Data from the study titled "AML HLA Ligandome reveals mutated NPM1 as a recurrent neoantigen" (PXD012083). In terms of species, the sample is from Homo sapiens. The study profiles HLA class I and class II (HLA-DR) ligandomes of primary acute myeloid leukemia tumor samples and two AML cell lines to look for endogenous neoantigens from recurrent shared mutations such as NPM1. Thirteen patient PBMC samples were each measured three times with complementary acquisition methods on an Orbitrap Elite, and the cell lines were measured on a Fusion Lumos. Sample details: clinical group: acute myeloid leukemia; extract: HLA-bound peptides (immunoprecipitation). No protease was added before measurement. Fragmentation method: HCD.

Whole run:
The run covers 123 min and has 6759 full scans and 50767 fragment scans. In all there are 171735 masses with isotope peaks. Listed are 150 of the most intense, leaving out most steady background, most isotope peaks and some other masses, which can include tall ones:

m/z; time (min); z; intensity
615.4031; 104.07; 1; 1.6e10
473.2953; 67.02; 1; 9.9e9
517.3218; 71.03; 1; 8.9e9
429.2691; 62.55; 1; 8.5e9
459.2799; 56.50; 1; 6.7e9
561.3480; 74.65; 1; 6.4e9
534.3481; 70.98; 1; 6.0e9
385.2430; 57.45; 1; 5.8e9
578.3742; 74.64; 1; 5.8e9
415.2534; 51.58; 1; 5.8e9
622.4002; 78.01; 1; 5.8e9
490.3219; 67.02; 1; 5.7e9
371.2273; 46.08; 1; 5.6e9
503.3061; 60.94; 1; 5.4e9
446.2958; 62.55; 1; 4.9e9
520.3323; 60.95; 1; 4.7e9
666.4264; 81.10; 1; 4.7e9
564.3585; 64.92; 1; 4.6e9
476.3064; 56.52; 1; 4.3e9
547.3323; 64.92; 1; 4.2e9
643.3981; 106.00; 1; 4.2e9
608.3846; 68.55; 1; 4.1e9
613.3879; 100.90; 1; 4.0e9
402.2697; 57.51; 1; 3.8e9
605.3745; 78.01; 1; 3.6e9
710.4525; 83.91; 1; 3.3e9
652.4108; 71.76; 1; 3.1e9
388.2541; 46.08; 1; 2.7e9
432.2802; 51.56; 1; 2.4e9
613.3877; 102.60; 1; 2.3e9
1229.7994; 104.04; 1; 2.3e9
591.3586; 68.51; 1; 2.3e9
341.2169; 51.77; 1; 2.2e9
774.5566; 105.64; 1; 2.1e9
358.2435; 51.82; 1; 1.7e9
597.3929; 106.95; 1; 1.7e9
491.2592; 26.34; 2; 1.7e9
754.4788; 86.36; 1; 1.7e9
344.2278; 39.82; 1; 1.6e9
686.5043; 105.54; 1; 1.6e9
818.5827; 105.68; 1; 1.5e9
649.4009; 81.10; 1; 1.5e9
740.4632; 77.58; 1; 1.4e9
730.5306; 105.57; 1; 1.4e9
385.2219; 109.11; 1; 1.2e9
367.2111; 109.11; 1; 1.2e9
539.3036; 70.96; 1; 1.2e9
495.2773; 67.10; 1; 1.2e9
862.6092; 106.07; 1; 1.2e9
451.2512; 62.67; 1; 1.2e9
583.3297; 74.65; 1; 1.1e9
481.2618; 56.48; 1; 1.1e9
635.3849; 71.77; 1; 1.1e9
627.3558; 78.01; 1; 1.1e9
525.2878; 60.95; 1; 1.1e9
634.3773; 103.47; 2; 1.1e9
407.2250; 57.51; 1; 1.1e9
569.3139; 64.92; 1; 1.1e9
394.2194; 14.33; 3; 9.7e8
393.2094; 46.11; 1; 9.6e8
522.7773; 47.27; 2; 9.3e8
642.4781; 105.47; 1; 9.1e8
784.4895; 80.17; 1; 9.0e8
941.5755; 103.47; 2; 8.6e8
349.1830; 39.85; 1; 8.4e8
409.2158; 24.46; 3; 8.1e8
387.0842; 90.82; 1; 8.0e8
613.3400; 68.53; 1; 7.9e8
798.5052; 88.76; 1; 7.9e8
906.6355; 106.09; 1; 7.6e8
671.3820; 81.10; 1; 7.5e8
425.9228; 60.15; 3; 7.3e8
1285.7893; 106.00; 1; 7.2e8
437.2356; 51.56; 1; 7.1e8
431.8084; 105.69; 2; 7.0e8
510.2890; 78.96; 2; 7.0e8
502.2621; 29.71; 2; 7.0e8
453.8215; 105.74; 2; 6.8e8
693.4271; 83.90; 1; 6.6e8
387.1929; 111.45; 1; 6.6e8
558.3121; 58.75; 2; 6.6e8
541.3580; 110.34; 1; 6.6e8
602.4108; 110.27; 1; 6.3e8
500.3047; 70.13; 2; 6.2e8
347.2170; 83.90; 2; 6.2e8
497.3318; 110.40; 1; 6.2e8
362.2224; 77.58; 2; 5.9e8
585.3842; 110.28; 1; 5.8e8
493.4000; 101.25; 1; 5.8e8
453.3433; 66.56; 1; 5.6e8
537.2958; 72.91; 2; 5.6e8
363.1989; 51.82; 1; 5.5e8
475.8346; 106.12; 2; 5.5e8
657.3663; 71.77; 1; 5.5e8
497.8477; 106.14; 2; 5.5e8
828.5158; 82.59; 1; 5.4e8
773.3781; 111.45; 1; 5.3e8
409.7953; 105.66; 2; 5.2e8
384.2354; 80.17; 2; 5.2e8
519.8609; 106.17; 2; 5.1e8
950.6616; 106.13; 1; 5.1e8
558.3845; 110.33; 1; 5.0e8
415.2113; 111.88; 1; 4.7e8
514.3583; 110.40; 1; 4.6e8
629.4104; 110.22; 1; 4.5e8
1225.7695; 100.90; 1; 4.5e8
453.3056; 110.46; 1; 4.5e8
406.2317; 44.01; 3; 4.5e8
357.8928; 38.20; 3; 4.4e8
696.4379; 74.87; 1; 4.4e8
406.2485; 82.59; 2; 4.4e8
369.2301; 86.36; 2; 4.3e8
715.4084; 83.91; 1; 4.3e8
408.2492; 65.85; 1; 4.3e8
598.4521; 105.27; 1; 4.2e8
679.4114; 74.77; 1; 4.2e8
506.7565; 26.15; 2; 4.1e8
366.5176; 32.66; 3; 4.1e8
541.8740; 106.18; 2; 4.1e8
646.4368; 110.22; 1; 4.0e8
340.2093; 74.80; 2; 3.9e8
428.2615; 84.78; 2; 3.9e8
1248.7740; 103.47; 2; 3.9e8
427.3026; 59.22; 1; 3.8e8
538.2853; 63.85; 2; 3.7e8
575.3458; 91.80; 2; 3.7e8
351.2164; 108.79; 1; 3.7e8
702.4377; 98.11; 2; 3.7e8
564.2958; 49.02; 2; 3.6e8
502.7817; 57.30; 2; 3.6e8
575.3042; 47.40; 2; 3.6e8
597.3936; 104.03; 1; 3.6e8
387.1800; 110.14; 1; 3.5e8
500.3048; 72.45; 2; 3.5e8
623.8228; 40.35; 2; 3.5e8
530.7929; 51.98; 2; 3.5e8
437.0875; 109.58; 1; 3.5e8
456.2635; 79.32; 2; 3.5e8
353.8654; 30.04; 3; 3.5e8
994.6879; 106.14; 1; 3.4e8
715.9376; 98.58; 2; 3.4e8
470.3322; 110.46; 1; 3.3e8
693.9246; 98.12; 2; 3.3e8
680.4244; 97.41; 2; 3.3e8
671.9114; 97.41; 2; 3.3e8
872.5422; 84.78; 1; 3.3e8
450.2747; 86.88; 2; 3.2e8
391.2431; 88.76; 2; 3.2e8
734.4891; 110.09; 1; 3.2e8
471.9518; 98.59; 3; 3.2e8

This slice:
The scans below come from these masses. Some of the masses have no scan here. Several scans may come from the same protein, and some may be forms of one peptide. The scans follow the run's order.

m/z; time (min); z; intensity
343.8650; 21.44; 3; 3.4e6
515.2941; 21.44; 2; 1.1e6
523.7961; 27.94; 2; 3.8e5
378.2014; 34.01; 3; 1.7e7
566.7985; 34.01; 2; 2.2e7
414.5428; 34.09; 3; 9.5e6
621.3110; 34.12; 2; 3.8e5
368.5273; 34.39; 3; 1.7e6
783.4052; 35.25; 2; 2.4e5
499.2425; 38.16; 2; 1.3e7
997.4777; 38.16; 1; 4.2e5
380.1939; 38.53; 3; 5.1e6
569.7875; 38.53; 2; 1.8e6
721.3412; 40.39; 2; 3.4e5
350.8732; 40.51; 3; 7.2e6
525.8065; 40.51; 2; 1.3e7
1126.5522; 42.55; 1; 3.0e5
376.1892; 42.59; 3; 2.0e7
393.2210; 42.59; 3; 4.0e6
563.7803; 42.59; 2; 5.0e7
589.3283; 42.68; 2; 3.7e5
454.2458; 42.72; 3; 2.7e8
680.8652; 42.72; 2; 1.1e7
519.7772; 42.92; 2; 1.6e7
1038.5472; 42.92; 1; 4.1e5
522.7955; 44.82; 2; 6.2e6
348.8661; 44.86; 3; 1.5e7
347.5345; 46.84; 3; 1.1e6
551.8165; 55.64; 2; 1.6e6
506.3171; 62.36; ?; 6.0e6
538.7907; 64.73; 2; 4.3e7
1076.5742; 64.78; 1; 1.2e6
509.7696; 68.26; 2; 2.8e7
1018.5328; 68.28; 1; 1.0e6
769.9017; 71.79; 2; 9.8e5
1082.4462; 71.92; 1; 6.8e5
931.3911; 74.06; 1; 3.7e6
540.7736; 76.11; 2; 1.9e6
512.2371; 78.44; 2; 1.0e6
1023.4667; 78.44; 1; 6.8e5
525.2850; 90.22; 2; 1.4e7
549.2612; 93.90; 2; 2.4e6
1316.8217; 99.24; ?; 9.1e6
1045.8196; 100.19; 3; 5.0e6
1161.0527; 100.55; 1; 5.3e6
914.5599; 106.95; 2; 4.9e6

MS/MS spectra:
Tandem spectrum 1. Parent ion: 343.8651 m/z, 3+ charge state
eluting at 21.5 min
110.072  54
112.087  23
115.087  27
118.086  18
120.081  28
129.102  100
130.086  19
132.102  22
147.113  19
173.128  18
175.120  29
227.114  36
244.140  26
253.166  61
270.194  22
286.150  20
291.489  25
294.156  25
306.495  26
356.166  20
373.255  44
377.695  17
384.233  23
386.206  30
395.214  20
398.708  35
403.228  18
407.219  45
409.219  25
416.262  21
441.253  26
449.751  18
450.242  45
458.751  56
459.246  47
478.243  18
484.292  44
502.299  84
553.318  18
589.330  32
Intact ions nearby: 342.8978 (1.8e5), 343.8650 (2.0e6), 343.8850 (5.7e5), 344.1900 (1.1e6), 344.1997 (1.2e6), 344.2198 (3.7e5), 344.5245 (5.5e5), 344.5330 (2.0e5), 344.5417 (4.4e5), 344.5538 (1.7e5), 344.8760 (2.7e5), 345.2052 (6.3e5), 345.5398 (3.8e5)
Peptide call: IRNGSERVV
Certainty: almost certain
Other contenders: none
Fragment assignments: imm. R-NH3 at 112.087, y1 at 118.086, b2-NH3 at 253.166, b2 at 270.194, internal ER at 286.150, y3 at 373.255, b3 at 384.233, b7-NH3^2+ at 398.708, b7^2+ at 407.219, b4 at 441.253, y8-H2O^2+ at 449.751, y8-NH3^2+ at 450.242, y8^2+ at 458.751, y4-H2O at 484.292, y4 at 502.299, y5 at 589.330

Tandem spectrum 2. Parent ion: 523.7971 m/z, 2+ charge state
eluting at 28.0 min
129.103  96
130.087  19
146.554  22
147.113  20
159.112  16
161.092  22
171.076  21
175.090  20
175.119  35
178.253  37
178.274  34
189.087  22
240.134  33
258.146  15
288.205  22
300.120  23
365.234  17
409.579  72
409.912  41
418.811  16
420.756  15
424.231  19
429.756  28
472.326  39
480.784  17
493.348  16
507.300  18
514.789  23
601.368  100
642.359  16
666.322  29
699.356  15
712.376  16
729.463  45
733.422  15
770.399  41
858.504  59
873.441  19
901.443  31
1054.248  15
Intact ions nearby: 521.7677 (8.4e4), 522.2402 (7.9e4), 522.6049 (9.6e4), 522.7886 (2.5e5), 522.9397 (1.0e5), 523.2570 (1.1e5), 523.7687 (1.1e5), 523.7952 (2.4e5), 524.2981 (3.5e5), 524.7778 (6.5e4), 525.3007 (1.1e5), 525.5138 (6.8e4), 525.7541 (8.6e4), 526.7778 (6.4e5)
Peptide call: STEKEAILR
Certainty: almost certain
Other contenders: none
Fragment assignments: a2 at 161.092, b2-H2O at 171.076, y1 at 175.119, b2 at 189.087, y2 at 288.205, b3-H2O at 300.120, y6^2+ at 365.234, y7^2+ at 429.756, y4 at 472.326, precursor-H2O^2+ at 514.789, y5 at 601.368, y6 at 729.463, y7 at 858.504

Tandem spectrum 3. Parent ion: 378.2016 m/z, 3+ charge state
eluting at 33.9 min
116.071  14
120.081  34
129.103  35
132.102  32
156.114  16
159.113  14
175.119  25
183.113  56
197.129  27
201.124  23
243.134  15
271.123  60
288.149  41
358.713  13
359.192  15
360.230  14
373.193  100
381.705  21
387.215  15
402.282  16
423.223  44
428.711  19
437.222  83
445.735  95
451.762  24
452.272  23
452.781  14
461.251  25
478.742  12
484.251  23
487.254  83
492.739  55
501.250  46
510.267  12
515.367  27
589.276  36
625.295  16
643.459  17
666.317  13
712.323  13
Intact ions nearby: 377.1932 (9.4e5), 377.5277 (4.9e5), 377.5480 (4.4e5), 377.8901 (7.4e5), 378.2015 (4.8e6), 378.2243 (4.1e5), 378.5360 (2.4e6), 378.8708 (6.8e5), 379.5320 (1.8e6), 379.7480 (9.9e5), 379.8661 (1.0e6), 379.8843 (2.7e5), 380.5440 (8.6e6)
Peptide call: MRVSDRQQL
Certainty: almost certain
Other contenders: none
Fragment assignments: y1 at 132.102, y2-NH3 at 243.134, b2-NH3 at 271.123, b2 at 288.149, b6^2+ at 373.193, b3 at 387.215, y7^2+ at 423.223, b7-NH3^2+ at 428.711, b7^2+ at 437.222, b8-NH3^2+ at 492.739, b8^2+ at 501.250, b5 at 589.276

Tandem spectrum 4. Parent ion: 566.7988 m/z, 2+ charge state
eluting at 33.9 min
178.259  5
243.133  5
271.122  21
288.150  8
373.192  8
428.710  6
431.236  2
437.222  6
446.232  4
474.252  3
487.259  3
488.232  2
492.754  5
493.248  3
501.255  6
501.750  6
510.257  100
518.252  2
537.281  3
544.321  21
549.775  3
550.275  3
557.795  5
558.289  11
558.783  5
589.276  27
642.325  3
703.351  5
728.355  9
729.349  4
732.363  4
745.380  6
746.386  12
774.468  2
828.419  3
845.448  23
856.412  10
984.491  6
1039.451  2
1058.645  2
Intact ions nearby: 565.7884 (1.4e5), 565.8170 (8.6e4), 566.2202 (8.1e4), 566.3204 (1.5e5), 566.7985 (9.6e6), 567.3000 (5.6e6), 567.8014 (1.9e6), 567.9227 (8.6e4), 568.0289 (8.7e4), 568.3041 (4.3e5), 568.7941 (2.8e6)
Same neutral mass as scan 3, at another charge and at about the same time. Recurring here: that scan's b2, b5, b6^2+, b7^2+ and b8^2+.
Peptide call: MRVSDRQQL
Certainty: almost certain
Other contenders: none
Fragment assignments: y2-NH3 at 243.133, b2-NH3 at 271.122, b2 at 288.150, b6^2+ at 373.192, b7-NH3^2+ at 428.710, b7^2+ at 437.222, b4 at 474.252, b8^2+ at 501.255, y4 at 544.321, precursor-H2O^2+ at 557.795, precursor-NH3^2+ at 558.289, b5 at 589.276, y5-NH3 at 642.325, b6-NH3 at 728.355, y6-NH3 at 729.349, b6 at 745.380, y6 at 746.386, y7-NH3 at 828.419, y7 at 845.448, b7-NH3 at 856.412

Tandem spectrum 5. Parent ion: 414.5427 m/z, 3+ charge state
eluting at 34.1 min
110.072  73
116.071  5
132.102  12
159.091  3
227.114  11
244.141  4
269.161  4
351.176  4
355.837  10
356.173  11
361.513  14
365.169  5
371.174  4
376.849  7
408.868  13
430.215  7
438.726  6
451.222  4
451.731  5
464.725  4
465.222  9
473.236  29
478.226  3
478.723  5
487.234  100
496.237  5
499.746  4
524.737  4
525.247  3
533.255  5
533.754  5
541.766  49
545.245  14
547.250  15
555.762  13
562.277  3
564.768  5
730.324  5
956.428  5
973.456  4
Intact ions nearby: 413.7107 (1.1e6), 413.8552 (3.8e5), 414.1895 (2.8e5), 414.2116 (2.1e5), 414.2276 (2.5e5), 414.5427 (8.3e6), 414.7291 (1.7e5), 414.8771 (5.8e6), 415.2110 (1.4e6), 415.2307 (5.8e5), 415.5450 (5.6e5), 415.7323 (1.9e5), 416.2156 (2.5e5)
Peptide call: SRWDRGTNHL
Certainty: almost certain
Other contenders: none
Fragment assignments: imm. H at 110.072, y1 at 132.102, imm. W at 159.091, b2-NH3 at 227.114, b2 at 244.141, y2 at 269.161, b5^2+ at 351.176, b6-NH3^2+ at 371.174, precursor-NH3^3+ at 408.868, b3 at 430.215, b8-H2O^2+ at 478.226, b8-NH3^2+ at 478.723, b8^2+ at 487.234, y8^2+ at 499.746, b4 at 545.245, b9-NH3^2+ at 547.250, b9^2+ at 555.762, b8-NH3 at 956.428, b8 at 973.456

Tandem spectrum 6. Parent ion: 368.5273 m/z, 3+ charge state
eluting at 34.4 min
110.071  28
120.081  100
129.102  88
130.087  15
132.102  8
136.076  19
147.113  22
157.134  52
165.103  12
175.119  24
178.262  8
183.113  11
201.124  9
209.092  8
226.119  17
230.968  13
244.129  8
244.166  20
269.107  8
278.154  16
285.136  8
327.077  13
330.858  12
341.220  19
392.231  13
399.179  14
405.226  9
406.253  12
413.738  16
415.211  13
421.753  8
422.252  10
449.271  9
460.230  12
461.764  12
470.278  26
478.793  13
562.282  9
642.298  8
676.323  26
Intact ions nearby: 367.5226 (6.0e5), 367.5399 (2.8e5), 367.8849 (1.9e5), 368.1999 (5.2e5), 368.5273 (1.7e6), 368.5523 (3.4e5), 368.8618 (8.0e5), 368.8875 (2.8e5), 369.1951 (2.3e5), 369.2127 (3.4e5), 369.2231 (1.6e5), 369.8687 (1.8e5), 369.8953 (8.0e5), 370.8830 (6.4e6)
Peptide call: ALDKNFHMK
Certainty: almost certain
Other contenders: none
Fragment assignments: imm. H at 110.071, imm. F at 120.081, y1-H2O at 129.102, y1-NH3 at 130.087, y1 at 147.113, a2 at 157.134, y2 at 278.154, internal NFH at 399.179, y3 at 415.211, y7^2+ at 460.230, y4 at 562.282, y5 at 676.323

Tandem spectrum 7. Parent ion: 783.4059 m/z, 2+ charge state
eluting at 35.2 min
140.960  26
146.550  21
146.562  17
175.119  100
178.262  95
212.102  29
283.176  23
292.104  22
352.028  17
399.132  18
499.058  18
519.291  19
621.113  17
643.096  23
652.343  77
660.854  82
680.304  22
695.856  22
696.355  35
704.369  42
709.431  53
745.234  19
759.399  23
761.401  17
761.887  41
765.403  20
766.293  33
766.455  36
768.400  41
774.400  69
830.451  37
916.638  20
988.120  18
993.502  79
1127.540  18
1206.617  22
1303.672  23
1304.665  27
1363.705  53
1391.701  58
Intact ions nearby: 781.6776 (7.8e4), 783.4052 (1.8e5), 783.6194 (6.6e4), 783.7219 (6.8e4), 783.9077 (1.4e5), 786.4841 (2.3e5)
Peptide call: no reliable match

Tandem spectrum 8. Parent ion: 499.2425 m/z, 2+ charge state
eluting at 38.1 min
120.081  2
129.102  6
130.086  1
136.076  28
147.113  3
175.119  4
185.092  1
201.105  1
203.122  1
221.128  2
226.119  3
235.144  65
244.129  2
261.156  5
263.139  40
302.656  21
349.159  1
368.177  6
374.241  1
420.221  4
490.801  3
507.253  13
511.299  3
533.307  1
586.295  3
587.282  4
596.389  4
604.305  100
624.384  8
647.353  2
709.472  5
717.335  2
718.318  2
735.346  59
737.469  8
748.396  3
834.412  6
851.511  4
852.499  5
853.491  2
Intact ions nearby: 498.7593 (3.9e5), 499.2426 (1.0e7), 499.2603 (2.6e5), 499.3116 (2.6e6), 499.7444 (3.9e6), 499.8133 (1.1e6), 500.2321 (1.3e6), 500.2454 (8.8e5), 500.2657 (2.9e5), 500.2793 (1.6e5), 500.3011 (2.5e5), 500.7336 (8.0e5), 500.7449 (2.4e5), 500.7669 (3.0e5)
Peptide call: YVMPSSSAR
Certainty: almost certain
Other contenders: none
Fragment assignments: imm. Y at 136.076, y1 at 175.119, internal PS at 185.092, a2 at 235.144, b2 at 263.139, y6^2+ at 302.656, y7^2+ at 368.177, y4 at 420.221, y5 at 507.253, y6-H2O at 586.295, y6-NH3 at 587.282, y6 at 604.305, y7-H2O at 717.335, y7-NH3 at 718.318, y7 at 735.346, y8 at 834.412

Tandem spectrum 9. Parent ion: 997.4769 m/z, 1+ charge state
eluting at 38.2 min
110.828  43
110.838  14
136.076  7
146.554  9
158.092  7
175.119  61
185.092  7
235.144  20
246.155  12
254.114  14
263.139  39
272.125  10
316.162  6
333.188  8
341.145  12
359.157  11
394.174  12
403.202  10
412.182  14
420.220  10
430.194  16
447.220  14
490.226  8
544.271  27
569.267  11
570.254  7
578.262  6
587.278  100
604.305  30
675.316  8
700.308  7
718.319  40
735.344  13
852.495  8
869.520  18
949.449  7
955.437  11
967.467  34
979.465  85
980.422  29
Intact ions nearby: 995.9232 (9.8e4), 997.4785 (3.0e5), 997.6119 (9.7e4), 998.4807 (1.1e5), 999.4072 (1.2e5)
Same neutral mass as scan 8, at another charge and at about the same time. Recurring here: that scan's b2, y1, y4, y6 and y7.
Peptide call: YVMPSSSAR
Certainty: almost certain
Other contenders: none
Fragment assignments: imm. Y at 136.076, y1 at 175.119, internal PS at 185.092, a2 at 235.144, y2 at 246.155, internal PSS-H2O at 254.114, b2 at 263.139, internal PSS at 272.125, y3 at 333.188, internal PSSS at 359.157, b3 at 394.174, y4 at 420.220, internal PSSSA at 430.194, y5-NH3 at 490.226, b5 at 578.262, y6-NH3 at 587.278, y6 at 604.305, y7-NH3 at 718.319, y7 at 735.344, precursor-H2O at 979.465

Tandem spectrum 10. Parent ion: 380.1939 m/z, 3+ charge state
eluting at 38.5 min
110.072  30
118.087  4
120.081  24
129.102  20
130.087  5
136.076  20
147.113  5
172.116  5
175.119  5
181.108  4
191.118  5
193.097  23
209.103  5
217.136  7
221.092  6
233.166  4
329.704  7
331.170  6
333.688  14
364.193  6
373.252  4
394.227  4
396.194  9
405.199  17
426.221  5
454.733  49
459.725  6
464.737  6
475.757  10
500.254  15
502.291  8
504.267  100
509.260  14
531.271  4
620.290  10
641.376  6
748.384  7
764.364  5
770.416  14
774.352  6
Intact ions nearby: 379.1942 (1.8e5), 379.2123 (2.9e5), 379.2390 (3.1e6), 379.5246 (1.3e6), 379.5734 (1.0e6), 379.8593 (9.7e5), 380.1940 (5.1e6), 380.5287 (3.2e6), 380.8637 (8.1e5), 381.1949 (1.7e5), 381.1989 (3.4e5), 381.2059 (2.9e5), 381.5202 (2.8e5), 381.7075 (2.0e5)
Peptide call: MGYERERVV
Certainty: almost certain
Other contenders: none
Fragment assignments: y1 at 118.087, imm. Y at 136.076, y5^2+ at 329.704, y3 at 373.252, y6^2+ at 394.227, y7^2+ at 475.757, y4 at 502.291, y8^2+ at 504.267, y5-NH3 at 641.376, y6-NH3 at 770.416

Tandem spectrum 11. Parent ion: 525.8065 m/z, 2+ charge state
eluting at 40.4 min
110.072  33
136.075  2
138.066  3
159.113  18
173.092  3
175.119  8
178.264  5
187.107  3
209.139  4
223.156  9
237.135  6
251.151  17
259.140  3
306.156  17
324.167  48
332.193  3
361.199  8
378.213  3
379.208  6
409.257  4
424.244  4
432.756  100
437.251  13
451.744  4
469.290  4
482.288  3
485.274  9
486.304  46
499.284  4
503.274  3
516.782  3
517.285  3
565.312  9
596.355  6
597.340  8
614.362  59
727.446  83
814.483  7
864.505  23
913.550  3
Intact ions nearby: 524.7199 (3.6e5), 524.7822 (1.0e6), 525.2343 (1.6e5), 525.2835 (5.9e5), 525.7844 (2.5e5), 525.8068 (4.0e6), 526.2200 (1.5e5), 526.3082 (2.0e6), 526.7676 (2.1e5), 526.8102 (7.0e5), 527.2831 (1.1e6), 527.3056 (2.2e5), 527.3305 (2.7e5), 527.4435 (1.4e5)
Peptide call: SVHLQPITR
Certainty: almost certain
Other contenders: none
Fragment assignments: imm. H at 110.072, a2 at 159.113, y1 at 175.119, b2 at 187.107, internal VH-CO at 209.139, internal HL-CO at 223.156, internal VH at 237.135, internal HL at 251.151, y2-NH3 at 259.140, b3-H2O at 306.156, b3 at 324.167, internal HLQ at 379.208, a4 at 409.257, y7-NH3^2+ at 424.244, y7^2+ at 432.756, b4 at 437.251, y8^2+ at 482.288, y4 at 486.304, b5 at 565.312, y5-H2O at 596.355, y5-NH3 at 597.340, y5 at 614.362, y6 at 727.446, y7 at 864.505

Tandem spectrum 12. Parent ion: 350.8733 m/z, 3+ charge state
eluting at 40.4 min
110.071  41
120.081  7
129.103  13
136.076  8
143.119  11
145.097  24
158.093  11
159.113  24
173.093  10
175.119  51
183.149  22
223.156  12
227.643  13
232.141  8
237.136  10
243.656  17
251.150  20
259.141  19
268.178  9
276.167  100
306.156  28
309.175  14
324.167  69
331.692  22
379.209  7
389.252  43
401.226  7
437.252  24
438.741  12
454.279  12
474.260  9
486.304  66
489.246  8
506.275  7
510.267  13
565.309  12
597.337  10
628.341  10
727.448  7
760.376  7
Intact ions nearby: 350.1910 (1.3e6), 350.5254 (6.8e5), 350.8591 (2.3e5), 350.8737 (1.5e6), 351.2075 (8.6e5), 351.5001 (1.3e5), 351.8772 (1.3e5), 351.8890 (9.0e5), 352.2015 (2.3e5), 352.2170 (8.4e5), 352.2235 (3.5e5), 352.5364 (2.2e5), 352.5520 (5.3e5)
The same neutral mass as scan 11, in a different charge state and at about the same time. The peaks in common include that scan's b3, b4, b5, y1, y4 and y6.
Peptide call: SVHLQPITR
Certainty: almost certain
Other contenders: none
Fragment assignments: imm. H at 110.071, y1-NH3 at 158.093, a2 at 159.113, y1 at 175.119, internal HL-CO at 223.156, internal VH at 237.136, y4^2+ at 243.656, internal HL at 251.150, y2-NH3 at 259.141, y2 at 276.167, b3-H2O at 306.156, b3 at 324.167, internal HLQ at 379.209, y3 at 389.252, b4 at 437.252, y4 at 486.304, b5 at 565.309, y5-NH3 at 597.337, y6 at 727.448

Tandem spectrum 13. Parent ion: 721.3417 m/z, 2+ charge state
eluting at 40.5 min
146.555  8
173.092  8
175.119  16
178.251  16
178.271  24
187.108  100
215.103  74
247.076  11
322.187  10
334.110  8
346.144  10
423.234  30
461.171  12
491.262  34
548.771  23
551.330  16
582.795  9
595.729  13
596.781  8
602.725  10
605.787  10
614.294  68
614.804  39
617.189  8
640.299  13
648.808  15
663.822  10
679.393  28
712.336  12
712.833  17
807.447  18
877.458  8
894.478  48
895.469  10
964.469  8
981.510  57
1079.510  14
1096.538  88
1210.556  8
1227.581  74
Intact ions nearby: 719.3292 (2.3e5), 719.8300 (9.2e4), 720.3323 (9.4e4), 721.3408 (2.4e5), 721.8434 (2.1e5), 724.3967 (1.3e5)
Peptide call: DVMDSSQQKTFR
Certainty: almost certain
Other contenders: none
Fragment assignments: y1 at 175.119, a2 at 187.108, b2 at 215.103, internal MD at 247.076, y2 at 322.187, b3 at 346.144, y3 at 423.234, b4 at 461.171, y8^2+ at 491.262, y9^2+ at 548.771, y4 at 551.330, y10^2+ at 614.294, y11^2+ at 663.822, y5 at 679.393, precursor-H2O^2+ at 712.336, precursor-NH3^2+ at 712.833, y6 at 807.447, y7-NH3 at 877.458, y7 at 894.478, y8 at 981.510, y9-NH3 at 1079.510, y9 at 1096.538, y10-NH3 at 1210.556, y10 at 1227.581

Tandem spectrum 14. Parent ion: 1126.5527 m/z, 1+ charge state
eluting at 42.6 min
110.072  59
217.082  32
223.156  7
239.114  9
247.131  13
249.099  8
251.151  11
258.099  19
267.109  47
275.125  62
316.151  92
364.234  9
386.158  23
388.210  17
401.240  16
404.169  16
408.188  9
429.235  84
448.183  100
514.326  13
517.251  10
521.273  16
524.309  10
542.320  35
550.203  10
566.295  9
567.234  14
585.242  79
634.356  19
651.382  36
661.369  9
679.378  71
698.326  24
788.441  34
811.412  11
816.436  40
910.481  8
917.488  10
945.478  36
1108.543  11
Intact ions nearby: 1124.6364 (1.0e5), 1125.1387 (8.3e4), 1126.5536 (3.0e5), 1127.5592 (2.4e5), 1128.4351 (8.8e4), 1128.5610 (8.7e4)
Peptide call: SEVILHHEY
Certainty: almost certain
Other contenders: none
Fragment assignments: imm. H at 110.072, b2 at 217.082, internal LH-CO at 223.156, internal HE-CO at 239.114, internal HH-CO at 247.131, internal HE-H2O at 249.099, internal LH at 251.151, internal HE at 267.109, internal HH at 275.125, b3 at 316.151, internal ILH at 364.234, internal HHE-H2O at 386.158, internal LHH at 388.210, a4 at 401.240, internal HHE at 404.169, b4 at 429.235, y3 at 448.183, a5 at 514.326, internal LHHE at 517.251, b5-H2O at 524.309, b5 at 542.320, y4-H2O at 567.234, y4 at 585.242, a6 at 651.382, b6-H2O at 661.369, b6 at 679.378, y5 at 698.326, a7 at 788.441, y6 at 811.412, b7 at 816.436, y7 at 910.481, a8 at 917.488, b8 at 945.478, precursor-H2O at 1108.543

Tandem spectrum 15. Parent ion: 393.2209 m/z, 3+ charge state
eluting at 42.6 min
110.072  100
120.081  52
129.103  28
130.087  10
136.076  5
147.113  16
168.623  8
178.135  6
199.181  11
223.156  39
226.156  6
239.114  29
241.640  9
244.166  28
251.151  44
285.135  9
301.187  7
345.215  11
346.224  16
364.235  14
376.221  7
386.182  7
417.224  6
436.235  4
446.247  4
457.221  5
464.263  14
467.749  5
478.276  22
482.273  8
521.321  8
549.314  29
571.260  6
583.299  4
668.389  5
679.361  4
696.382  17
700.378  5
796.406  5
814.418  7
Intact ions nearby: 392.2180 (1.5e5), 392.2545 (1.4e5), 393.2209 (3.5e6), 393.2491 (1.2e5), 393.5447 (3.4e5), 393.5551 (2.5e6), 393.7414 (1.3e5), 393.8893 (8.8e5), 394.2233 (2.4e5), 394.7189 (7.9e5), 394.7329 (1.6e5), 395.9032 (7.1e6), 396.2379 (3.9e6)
Peptide call: HLINAFHTPK
Certainty: almost certain
Other contenders: none
Fragment assignments: imm. H at 110.072, imm. F at 120.081, y1-H2O at 129.103, y1-NH3 at 130.087, y1 at 147.113, a2 at 223.156, y2-H2O at 226.156, internal HT at 239.114, y4^2+ at 241.640, y2 at 244.166, b2 at 251.151, internal FH at 285.135, y3 at 345.215, b3-H2O at 346.224, b3 at 364.235, internal FHT at 386.182, b7^2+ at 417.224, internal AFHT at 457.221, y4-H2O at 464.263, b8^2+ at 467.749, b4 at 478.276, y4 at 482.273, a5 at 521.321, b5 at 549.314, a6 at 668.389, b6-NH3 at 679.361, b6 at 696.382, y6 at 700.378, y7-H2O at 796.406, y7 at 814.418

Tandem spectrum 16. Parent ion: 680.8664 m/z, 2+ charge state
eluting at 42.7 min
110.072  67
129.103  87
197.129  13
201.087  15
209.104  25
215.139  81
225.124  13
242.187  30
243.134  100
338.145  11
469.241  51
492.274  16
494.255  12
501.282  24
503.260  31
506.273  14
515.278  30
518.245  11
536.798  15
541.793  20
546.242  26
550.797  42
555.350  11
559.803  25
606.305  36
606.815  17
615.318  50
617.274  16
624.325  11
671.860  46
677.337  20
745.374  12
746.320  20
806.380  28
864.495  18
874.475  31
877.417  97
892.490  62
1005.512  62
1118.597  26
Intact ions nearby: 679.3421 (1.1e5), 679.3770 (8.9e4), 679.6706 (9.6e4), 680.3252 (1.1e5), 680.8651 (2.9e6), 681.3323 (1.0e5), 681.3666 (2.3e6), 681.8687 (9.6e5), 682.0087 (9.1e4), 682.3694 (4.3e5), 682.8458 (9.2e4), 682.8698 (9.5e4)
Peptide call: ELLKAEAHHAEL
Certainty: almost certain
Other contenders: none
Fragment assignments: imm. H at 110.072, internal AE at 201.087, internal AH at 209.104, a2 at 215.139, b2-H2O at 225.124, internal LK at 242.187, b2 at 243.134, internal EAH at 338.145, y4 at 469.241, y9-H2O^2+ at 494.255, y9^2+ at 503.260, b9-H2O^2+ at 506.273, b9^2+ at 515.278, b10-H2O^2+ at 541.793, b10^2+ at 550.797, b5 at 555.350, y10^2+ at 559.803, y5 at 606.305, b11^2+ at 615.318, precursor-H2O^2+ at 671.860, y6 at 677.337, y7 at 806.380, a8 at 864.495, b8-H2O at 874.475, y8 at 877.417, b8 at 892.490, y9 at 1005.512, y10 at 1118.597

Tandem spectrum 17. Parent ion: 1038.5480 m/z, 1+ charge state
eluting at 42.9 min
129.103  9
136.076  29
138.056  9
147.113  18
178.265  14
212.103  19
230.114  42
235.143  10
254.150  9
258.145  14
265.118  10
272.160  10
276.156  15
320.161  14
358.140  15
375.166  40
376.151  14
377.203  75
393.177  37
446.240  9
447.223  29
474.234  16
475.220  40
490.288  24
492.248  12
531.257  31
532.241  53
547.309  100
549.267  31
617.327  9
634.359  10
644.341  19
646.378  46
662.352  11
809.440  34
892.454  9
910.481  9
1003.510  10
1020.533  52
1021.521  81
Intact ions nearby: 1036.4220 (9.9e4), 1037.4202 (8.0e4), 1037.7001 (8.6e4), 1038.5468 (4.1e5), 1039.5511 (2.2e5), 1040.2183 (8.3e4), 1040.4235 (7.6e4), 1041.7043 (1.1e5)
Peptide call: QTYVGITEK
Certainty: almost certain
Other contenders: none
Fragment assignments: y1-H2O at 129.103, imm. Y at 136.076, y1 at 147.113, b2 at 230.114, internal GIT-H2O at 254.150, y2-H2O at 258.145, internal TY at 265.118, internal GIT at 272.160, y2 at 276.156, internal YVG at 320.161, y3 at 377.203, b3 at 393.177, b4-H2O at 474.234, b4-NH3 at 475.220, y4 at 490.288, b4 at 492.248, b5-H2O at 531.257, b5-NH3 at 532.241, y5 at 547.309, b5 at 549.267, a6 at 634.359, b6-H2O at 644.341, y6 at 646.378, b6 at 662.352, y7 at 809.440, y8 at 910.481, precursor-H2O at 1020.533, precursor-NH3 at 1021.521

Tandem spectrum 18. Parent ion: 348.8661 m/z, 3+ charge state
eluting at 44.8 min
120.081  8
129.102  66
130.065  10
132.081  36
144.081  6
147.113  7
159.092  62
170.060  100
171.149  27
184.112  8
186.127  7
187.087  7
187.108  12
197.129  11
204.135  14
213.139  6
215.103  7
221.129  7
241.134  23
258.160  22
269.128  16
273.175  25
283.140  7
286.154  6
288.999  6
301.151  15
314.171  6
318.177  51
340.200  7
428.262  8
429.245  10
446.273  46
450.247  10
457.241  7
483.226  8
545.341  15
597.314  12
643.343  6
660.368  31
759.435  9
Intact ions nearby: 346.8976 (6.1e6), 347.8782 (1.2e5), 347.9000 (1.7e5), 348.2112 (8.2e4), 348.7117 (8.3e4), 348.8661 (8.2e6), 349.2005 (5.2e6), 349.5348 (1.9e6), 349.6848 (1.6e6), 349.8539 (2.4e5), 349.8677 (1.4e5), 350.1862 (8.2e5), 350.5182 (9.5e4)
Peptide call: WVVDVKNGK
Certainty: almost certain
Other contenders: none
Fragment assignments: y1-H2O at 129.102, y1 at 147.113, imm. W at 159.092, y2-NH3 at 187.108, y2 at 204.135, internal VD at 215.103, a2 at 258.160, y5^2+ at 273.175, b2 at 286.154, y3-NH3 at 301.151, internal VVD at 314.171, y3 at 318.177, y4-H2O at 428.262, y4-NH3 at 429.245, y4 at 446.273, internal DVKN at 457.241, y5 at 545.341, y6-NH3 at 643.343, y6 at 660.368, y7 at 759.435

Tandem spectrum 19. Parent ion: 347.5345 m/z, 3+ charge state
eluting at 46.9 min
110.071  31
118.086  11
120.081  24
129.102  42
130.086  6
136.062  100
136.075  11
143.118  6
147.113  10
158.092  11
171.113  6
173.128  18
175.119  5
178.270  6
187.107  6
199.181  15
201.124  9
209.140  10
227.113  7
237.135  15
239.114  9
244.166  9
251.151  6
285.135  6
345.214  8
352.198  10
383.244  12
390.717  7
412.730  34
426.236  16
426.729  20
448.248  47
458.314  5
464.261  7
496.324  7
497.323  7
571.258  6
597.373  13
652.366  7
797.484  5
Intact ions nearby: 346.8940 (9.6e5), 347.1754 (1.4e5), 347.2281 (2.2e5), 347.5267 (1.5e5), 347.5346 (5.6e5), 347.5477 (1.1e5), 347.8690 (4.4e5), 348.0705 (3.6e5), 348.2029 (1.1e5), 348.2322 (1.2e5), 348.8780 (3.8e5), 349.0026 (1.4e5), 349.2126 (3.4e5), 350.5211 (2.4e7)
Compared with scan 15, this peptide measures about 137.06 Da lighter. Shared peaks include scan 15's y1, y2 and y3.
Peptide call: LINAFHTPK
Certainty: almost certain
Other contenders: none
Fragment assignments: imm. H at 110.071, imm. F at 120.081, y1-H2O at 129.102, y1-NH3 at 130.086, y1 at 147.113, a2 at 199.181, y2 at 244.166, y3 at 345.214, y8^2+ at 464.261

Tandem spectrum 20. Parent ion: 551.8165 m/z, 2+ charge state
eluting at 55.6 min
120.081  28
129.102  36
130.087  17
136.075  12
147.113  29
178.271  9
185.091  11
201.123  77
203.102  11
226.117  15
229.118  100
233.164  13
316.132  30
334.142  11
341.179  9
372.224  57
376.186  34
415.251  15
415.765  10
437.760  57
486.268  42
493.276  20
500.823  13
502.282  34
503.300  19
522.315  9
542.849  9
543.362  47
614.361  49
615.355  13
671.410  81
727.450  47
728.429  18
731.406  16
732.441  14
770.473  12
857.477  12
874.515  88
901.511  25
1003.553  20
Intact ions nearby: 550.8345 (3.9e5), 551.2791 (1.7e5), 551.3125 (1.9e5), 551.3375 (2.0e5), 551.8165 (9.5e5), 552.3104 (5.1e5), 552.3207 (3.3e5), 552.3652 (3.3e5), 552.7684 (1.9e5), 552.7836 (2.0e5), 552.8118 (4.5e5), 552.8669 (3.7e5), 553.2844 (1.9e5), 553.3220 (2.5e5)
Peptide call: VEFLKNPQK
Certainty: almost certain
Other contenders: none
Fragment assignments: imm. F at 120.081, y1-H2O at 129.102, y1-NH3 at 130.087, y1 at 147.113, a2 at 201.123, internal PQ at 226.117, b2 at 229.118, y3 at 372.224, b3 at 376.186, y7^2+ at 437.760, y4 at 486.268, y8-H2O^2+ at 493.276, y8^2+ at 502.282, internal FLKN at 503.300, y5 at 614.361, y6 at 727.450, b6 at 731.406, y7 at 874.515, y8 at 1003.553

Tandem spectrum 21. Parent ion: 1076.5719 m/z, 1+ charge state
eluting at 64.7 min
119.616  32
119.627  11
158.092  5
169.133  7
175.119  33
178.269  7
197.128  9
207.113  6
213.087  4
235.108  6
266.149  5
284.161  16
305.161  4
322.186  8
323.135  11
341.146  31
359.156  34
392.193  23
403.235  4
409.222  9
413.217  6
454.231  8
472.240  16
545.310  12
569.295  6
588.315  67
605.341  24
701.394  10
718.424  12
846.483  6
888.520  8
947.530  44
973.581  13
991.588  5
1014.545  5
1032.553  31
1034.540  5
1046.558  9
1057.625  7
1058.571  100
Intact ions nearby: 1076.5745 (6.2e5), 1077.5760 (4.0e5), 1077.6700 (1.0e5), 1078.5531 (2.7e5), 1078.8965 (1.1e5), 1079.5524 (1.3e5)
Peptide call: ETQLPVSFR
Certainty: almost certain
Other contenders: none
Fragment assignments: internal PV-CO at 169.133, y1 at 175.119, internal PV at 197.128, internal SF-CO at 207.113, internal SF at 235.108, internal PVS-H2O at 266.149, internal PVS at 284.161, y2 at 322.186, b3 at 359.156, y3 at 409.222, b4-H2O at 454.231, b4 at 472.240, b5 at 569.295, y5-NH3 at 588.315, y5 at 605.341, y6-NH3 at 701.394, y6 at 718.424, y7 at 846.483, y8 at 947.530, precursor-H2O at 1058.571

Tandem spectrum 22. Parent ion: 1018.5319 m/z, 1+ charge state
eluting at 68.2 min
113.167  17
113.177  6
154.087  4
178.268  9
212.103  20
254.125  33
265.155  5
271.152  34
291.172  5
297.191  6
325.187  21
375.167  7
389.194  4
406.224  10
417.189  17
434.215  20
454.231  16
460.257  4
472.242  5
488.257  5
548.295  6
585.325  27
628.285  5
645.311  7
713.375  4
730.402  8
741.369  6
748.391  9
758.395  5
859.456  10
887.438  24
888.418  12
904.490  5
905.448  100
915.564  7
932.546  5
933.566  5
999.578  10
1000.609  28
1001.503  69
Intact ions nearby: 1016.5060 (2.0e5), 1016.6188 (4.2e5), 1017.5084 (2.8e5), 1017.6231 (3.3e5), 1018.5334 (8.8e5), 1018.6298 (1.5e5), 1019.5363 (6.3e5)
Peptide call: NRYPNIEL
Certainty: almost certain
Other contenders: none
Fragment assignments: b2 at 271.152, internal PNI at 325.187, internal YPN at 375.167, a3 at 406.224, b3 at 434.215, internal PNIE at 454.231, y5 at 585.325, b5-NH3 at 628.285, b5 at 645.311, a6 at 730.402, b6-NH3 at 741.369, y6 at 748.391, b6 at 758.395, b7 at 887.438, y7 at 904.490, precursor-NH3 at 1001.503

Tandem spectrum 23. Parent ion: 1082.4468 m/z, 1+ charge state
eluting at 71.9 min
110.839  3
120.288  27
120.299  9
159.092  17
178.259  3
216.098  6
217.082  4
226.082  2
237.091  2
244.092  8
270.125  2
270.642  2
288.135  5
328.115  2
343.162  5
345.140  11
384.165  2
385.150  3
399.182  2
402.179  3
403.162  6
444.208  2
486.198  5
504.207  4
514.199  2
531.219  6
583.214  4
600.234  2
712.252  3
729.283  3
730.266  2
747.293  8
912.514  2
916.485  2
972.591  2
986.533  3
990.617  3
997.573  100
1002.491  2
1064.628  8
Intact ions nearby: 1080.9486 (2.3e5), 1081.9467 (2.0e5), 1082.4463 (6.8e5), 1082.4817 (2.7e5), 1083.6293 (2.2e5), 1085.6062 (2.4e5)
Peptide call: SEWTNEVSM
Certainty: almost certain
Other contenders: none
Fragment assignments: imm. W at 159.092, b2 at 217.082, y2 at 237.091, b3 at 403.162, b4-H2O at 486.198, b4 at 504.207, b5-H2O at 600.234, b6-H2O at 729.283, b6-NH3 at 730.266, b6 at 747.293

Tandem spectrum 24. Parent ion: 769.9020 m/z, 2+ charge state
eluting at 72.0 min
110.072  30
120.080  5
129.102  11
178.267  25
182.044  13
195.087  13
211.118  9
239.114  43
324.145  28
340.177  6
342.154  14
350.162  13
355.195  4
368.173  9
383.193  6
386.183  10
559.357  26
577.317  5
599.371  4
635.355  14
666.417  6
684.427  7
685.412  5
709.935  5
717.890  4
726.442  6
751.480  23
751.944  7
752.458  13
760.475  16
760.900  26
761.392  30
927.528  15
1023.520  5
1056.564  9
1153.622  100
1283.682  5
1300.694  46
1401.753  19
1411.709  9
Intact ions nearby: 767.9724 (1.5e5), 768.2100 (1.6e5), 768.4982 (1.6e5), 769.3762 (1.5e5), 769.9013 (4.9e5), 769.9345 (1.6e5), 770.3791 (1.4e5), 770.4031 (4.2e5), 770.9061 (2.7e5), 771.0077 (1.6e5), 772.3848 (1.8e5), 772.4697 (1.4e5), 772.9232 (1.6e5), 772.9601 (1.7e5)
Peptide call: HTFPEGVPDGILTR
Certainty: highly likely
Other contenders: none
Fragment assignments: imm. H at 110.072, imm. F at 120.080, a2 at 211.118, b2 at 239.114, b3-H2O at 368.173, internal PEGV at 383.193, b3 at 386.183, y5 at 559.357, y11^2+ at 577.317, precursor-H2O^2+ at 760.900, precursor-NH3^2+ at 761.392, y9 at 927.528, y10 at 1056.564, y11 at 1153.622, y12 at 1300.694

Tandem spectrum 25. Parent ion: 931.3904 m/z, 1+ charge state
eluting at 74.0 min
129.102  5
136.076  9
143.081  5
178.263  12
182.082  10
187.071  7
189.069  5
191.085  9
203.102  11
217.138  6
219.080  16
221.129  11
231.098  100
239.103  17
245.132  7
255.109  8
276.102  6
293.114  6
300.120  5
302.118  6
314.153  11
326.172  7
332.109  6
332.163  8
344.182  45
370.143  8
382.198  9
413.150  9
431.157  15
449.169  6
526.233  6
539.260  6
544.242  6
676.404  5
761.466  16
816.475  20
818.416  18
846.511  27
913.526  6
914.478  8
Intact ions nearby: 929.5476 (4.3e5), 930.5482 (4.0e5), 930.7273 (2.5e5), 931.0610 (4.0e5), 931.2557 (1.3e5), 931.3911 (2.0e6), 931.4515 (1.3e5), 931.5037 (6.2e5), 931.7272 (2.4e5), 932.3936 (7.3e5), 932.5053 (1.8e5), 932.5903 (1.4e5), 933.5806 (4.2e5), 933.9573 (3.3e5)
Peptide call: TEIMSMGY
Certainty: almost certain
Other contenders: none
Fragment assignments: imm. Y at 136.076, y1 at 182.082, internal MG at 189.069, internal MS-CO at 191.085, a2 at 203.102, internal IM-CO at 217.138, internal MS at 219.080, b2 at 231.098, y2 at 239.103, internal IM at 245.132, internal SMG at 276.102, internal IMS-H2O at 314.153, internal IMS at 332.163, b3 at 344.182, y3 at 370.143, b5-H2O at 544.242

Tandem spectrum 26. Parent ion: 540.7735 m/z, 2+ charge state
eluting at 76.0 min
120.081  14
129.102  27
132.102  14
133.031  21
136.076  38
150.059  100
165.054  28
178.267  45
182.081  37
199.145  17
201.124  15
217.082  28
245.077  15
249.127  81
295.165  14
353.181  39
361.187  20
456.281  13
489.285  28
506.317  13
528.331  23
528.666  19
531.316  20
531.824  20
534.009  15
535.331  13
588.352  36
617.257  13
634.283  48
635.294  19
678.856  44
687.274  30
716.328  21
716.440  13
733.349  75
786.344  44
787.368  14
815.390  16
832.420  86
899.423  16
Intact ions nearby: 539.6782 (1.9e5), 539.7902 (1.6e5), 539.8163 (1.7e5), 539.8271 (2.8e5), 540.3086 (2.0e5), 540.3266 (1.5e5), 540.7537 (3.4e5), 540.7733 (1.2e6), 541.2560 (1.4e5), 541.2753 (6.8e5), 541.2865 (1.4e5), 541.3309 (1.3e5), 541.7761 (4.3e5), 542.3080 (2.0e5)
Peptide call: DEKNFVVVM
Certainty: almost certain
Other contenders: none
Fragment assignments: imm. F at 120.081, y1 at 150.059, internal VV at 199.145, a2 at 217.082, b2 at 245.077, y2 at 249.127, internal NFV at 361.187, internal KNFV at 489.285, b5-NH3 at 617.257, b5 at 634.283, b6-NH3 at 716.328, b6 at 733.349, b7-NH3 at 815.390, b7 at 832.420

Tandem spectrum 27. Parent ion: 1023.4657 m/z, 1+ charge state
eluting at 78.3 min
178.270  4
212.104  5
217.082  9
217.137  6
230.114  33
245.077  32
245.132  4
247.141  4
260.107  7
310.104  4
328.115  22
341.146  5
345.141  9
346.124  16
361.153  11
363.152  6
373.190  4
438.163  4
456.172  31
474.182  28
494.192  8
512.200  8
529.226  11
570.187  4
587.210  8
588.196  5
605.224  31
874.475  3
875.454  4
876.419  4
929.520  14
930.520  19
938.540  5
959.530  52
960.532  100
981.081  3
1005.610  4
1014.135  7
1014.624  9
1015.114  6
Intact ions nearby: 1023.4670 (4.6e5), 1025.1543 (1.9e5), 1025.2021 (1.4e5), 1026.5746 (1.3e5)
Peptide call: DETQMISSL
Certainty: almost certain
Other contenders: none
Fragment assignments: a2 at 217.082, b2 at 245.077, b3 at 346.124, internal TQM at 361.153, internal QMI at 373.190, b4-H2O at 456.172, b4 at 474.182, b5-H2O at 587.210, b5-NH3 at 588.196, b5 at 605.224

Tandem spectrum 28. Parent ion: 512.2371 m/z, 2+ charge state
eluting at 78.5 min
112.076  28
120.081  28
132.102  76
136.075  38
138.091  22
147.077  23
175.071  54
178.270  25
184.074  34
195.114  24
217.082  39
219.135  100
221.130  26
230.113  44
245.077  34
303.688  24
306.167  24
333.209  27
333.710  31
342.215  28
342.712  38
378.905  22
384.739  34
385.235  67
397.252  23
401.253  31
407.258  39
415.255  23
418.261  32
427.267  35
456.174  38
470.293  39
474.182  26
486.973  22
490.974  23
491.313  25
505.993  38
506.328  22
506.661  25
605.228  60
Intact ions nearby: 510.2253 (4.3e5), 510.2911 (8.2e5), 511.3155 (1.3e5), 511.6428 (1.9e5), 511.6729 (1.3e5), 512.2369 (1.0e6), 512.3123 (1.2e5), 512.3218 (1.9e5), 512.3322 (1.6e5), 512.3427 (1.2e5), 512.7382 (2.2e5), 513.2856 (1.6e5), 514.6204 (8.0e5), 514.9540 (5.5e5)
Same neutral mass as scan 27, in a different charge state and at about the same time. Recurring here: scan 27's b2, b4 and b5.
Peptide call: DETQMISSL
Certainty: almost certain
Other contenders: none
Fragment assignments: y1 at 132.102, a2 at 217.082, y2 at 219.135, b2 at 245.077, y3 at 306.167, b4-H2O at 456.174, b4 at 474.182, b5 at 605.228

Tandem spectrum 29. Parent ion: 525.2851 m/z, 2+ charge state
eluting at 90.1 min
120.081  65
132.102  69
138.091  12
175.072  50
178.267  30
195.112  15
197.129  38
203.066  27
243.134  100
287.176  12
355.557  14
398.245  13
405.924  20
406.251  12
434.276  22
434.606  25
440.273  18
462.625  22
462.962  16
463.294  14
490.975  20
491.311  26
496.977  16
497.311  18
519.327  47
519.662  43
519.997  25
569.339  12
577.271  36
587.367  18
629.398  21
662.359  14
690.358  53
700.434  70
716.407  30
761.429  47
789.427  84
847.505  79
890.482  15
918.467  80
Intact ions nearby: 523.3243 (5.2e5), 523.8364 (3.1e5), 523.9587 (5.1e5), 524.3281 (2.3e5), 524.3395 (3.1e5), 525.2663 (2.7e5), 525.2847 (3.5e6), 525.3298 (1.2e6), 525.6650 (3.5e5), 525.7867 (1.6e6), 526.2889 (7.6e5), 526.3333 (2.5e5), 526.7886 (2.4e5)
Peptide call: DSFARLVEL
Certainty: almost certain
Other contenders: none
Fragment assignments: imm. F at 120.081, y1 at 132.102, a2 at 175.072, b2 at 203.066, y2-H2O at 243.134, b5 at 577.271, y5 at 629.398, a6 at 662.359, b6 at 690.358, y6 at 700.434, a7 at 761.429, b7 at 789.427, y7 at 847.505, b8 at 918.467

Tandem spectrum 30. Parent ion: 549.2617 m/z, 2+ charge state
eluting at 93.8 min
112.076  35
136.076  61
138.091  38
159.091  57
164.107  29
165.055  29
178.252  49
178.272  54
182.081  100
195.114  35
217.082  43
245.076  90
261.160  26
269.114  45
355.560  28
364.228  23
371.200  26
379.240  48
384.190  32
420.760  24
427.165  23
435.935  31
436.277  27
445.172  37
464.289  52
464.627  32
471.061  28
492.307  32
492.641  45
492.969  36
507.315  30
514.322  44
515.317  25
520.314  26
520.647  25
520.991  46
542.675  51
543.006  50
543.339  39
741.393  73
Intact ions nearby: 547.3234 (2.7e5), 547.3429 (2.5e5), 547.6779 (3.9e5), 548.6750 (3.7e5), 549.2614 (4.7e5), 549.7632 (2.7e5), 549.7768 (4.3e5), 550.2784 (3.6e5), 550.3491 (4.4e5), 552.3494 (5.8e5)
Peptide call: EEWILTGSY
Certainty: about even
Other contenders: none
Fragment assignments: imm. Y at 136.076, imm. W at 159.091, y1 at 182.081, y2 at 269.114, b3-H2O at 427.165, b3 at 445.172

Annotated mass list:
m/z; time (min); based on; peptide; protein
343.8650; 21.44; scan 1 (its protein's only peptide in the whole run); IRNGSERVV; CLINT1 (rests on one peptide)
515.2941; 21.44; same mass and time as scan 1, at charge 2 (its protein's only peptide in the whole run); IRNGSERVV; CLINT1 (rests on one peptide)
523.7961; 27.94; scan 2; STEKEAILR; BCL2L12
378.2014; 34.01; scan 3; MRVSDRQQL; ATF7IP
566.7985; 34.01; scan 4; MRVSDRQQL; ATF7IP
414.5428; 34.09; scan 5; SRWDRGTNHL; EXT2
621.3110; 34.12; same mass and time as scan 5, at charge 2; SRWDRGTNHL; EXT2
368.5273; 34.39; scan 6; ALDKNFHMK; ZYX
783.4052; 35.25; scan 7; unknown; -
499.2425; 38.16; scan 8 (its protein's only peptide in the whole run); YVMPSSSAR; TDG (rests on one peptide)
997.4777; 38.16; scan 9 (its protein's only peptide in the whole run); YVMPSSSAR; TDG (rests on one peptide)
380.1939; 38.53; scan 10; MGYERERVV; RAD23A
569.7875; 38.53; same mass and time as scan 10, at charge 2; MGYERERVV; RAD23A
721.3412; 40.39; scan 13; DVMDSSQQKTFR; WDHD1
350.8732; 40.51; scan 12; SVHLQPITR; SNRNP200
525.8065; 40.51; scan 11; SVHLQPITR; SNRNP200
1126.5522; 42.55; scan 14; SEVILHHEY; SNRNP200
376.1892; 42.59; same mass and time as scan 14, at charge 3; SEVILHHEY; SNRNP200
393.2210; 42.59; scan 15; HLINAFHTPK; YME1L1
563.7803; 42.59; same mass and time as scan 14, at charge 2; SEVILHHEY; SNRNP200
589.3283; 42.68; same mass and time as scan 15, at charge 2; HLINAFHTPK; YME1L1
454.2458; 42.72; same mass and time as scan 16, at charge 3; ELLKAEAHHAEL; SDF2
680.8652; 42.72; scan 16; ELLKAEAHHAEL; SDF2
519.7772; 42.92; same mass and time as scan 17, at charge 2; QTYVGITEK; SNRNP200
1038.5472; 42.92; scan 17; QTYVGITEK; SNRNP200
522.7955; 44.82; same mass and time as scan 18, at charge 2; WVVDVKNGK; SCP2
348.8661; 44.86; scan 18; WVVDVKNGK; SCP2
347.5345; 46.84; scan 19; LINAFHTPK; YME1L1
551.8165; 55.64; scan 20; VEFLKNPQK; YME1L1
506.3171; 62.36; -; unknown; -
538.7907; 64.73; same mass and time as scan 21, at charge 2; ETQLPVSFR; SNRNP200
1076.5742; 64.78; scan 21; ETQLPVSFR; SNRNP200
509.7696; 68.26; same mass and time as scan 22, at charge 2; NRYPNIEL; SNRNP200
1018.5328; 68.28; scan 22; NRYPNIEL; SNRNP200
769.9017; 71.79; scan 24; HTFPEGVPDGILTR; WDHD1
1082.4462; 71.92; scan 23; SEWTNEVSM; EXT2
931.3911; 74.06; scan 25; TEIMSMGY; RAD23A (or a close relative)
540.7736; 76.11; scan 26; DEKNFVVVM; RAD23A (or a close relative)
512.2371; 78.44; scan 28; DETQMISSL; EPS15L1
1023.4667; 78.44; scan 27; DETQMISSL; EPS15L1
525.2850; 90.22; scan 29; DSFARLVEL; BCL2L12
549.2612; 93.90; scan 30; EEWILTGSY (uncertain); WDR12, if the peptide is right
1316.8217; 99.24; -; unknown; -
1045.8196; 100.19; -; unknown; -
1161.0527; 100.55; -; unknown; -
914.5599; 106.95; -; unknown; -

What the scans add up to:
- Scans 2 and 29: 2 peptides of Bcl-2-like protein 12 (BCL2L12, Q9HB09). These scans cover residues 119-127 and 160-168 of its 250 residues.
- Scans 5 and 23: 2 peptides of Exostosin-2 (EXT2, Q93063). These scans cover residues 178-187 and 584-592 of its 718 residues.
- Scans 10, 25 and 26: 3 peptides of UV excision repair protein RAD23 homolog A (RAD23A, P54725). These scans cover residues 67-75 and 168-181 of its 363 residues. 2 of the peptides could also come from a close relative.
- Scans 11, 12, 14, 17, 21 and 22: 5 peptides of U5 small nuclear ribonucleoprotein 200 kDa helicase (SNRNP200, O75643). These scans cover residues 687-695, 1187-1195, 1230-1238, 1279-1287 and 2012-2019 of its 2136 residues.
- Scans 13 and 24: 2 peptides of WD repeat and HMG-box DNA-binding protein 1 (WDHD1, O75717). These scans cover residues 79-92 and 122-133 of its 1129 residues.
- Scans 15, 19 and 20: 3 peptides of ATP-dependent zinc metalloprotease YME1L1 (YME1L1, Q96TA2). These scans cover residues 18-27 and 355-363 of its 773 residues.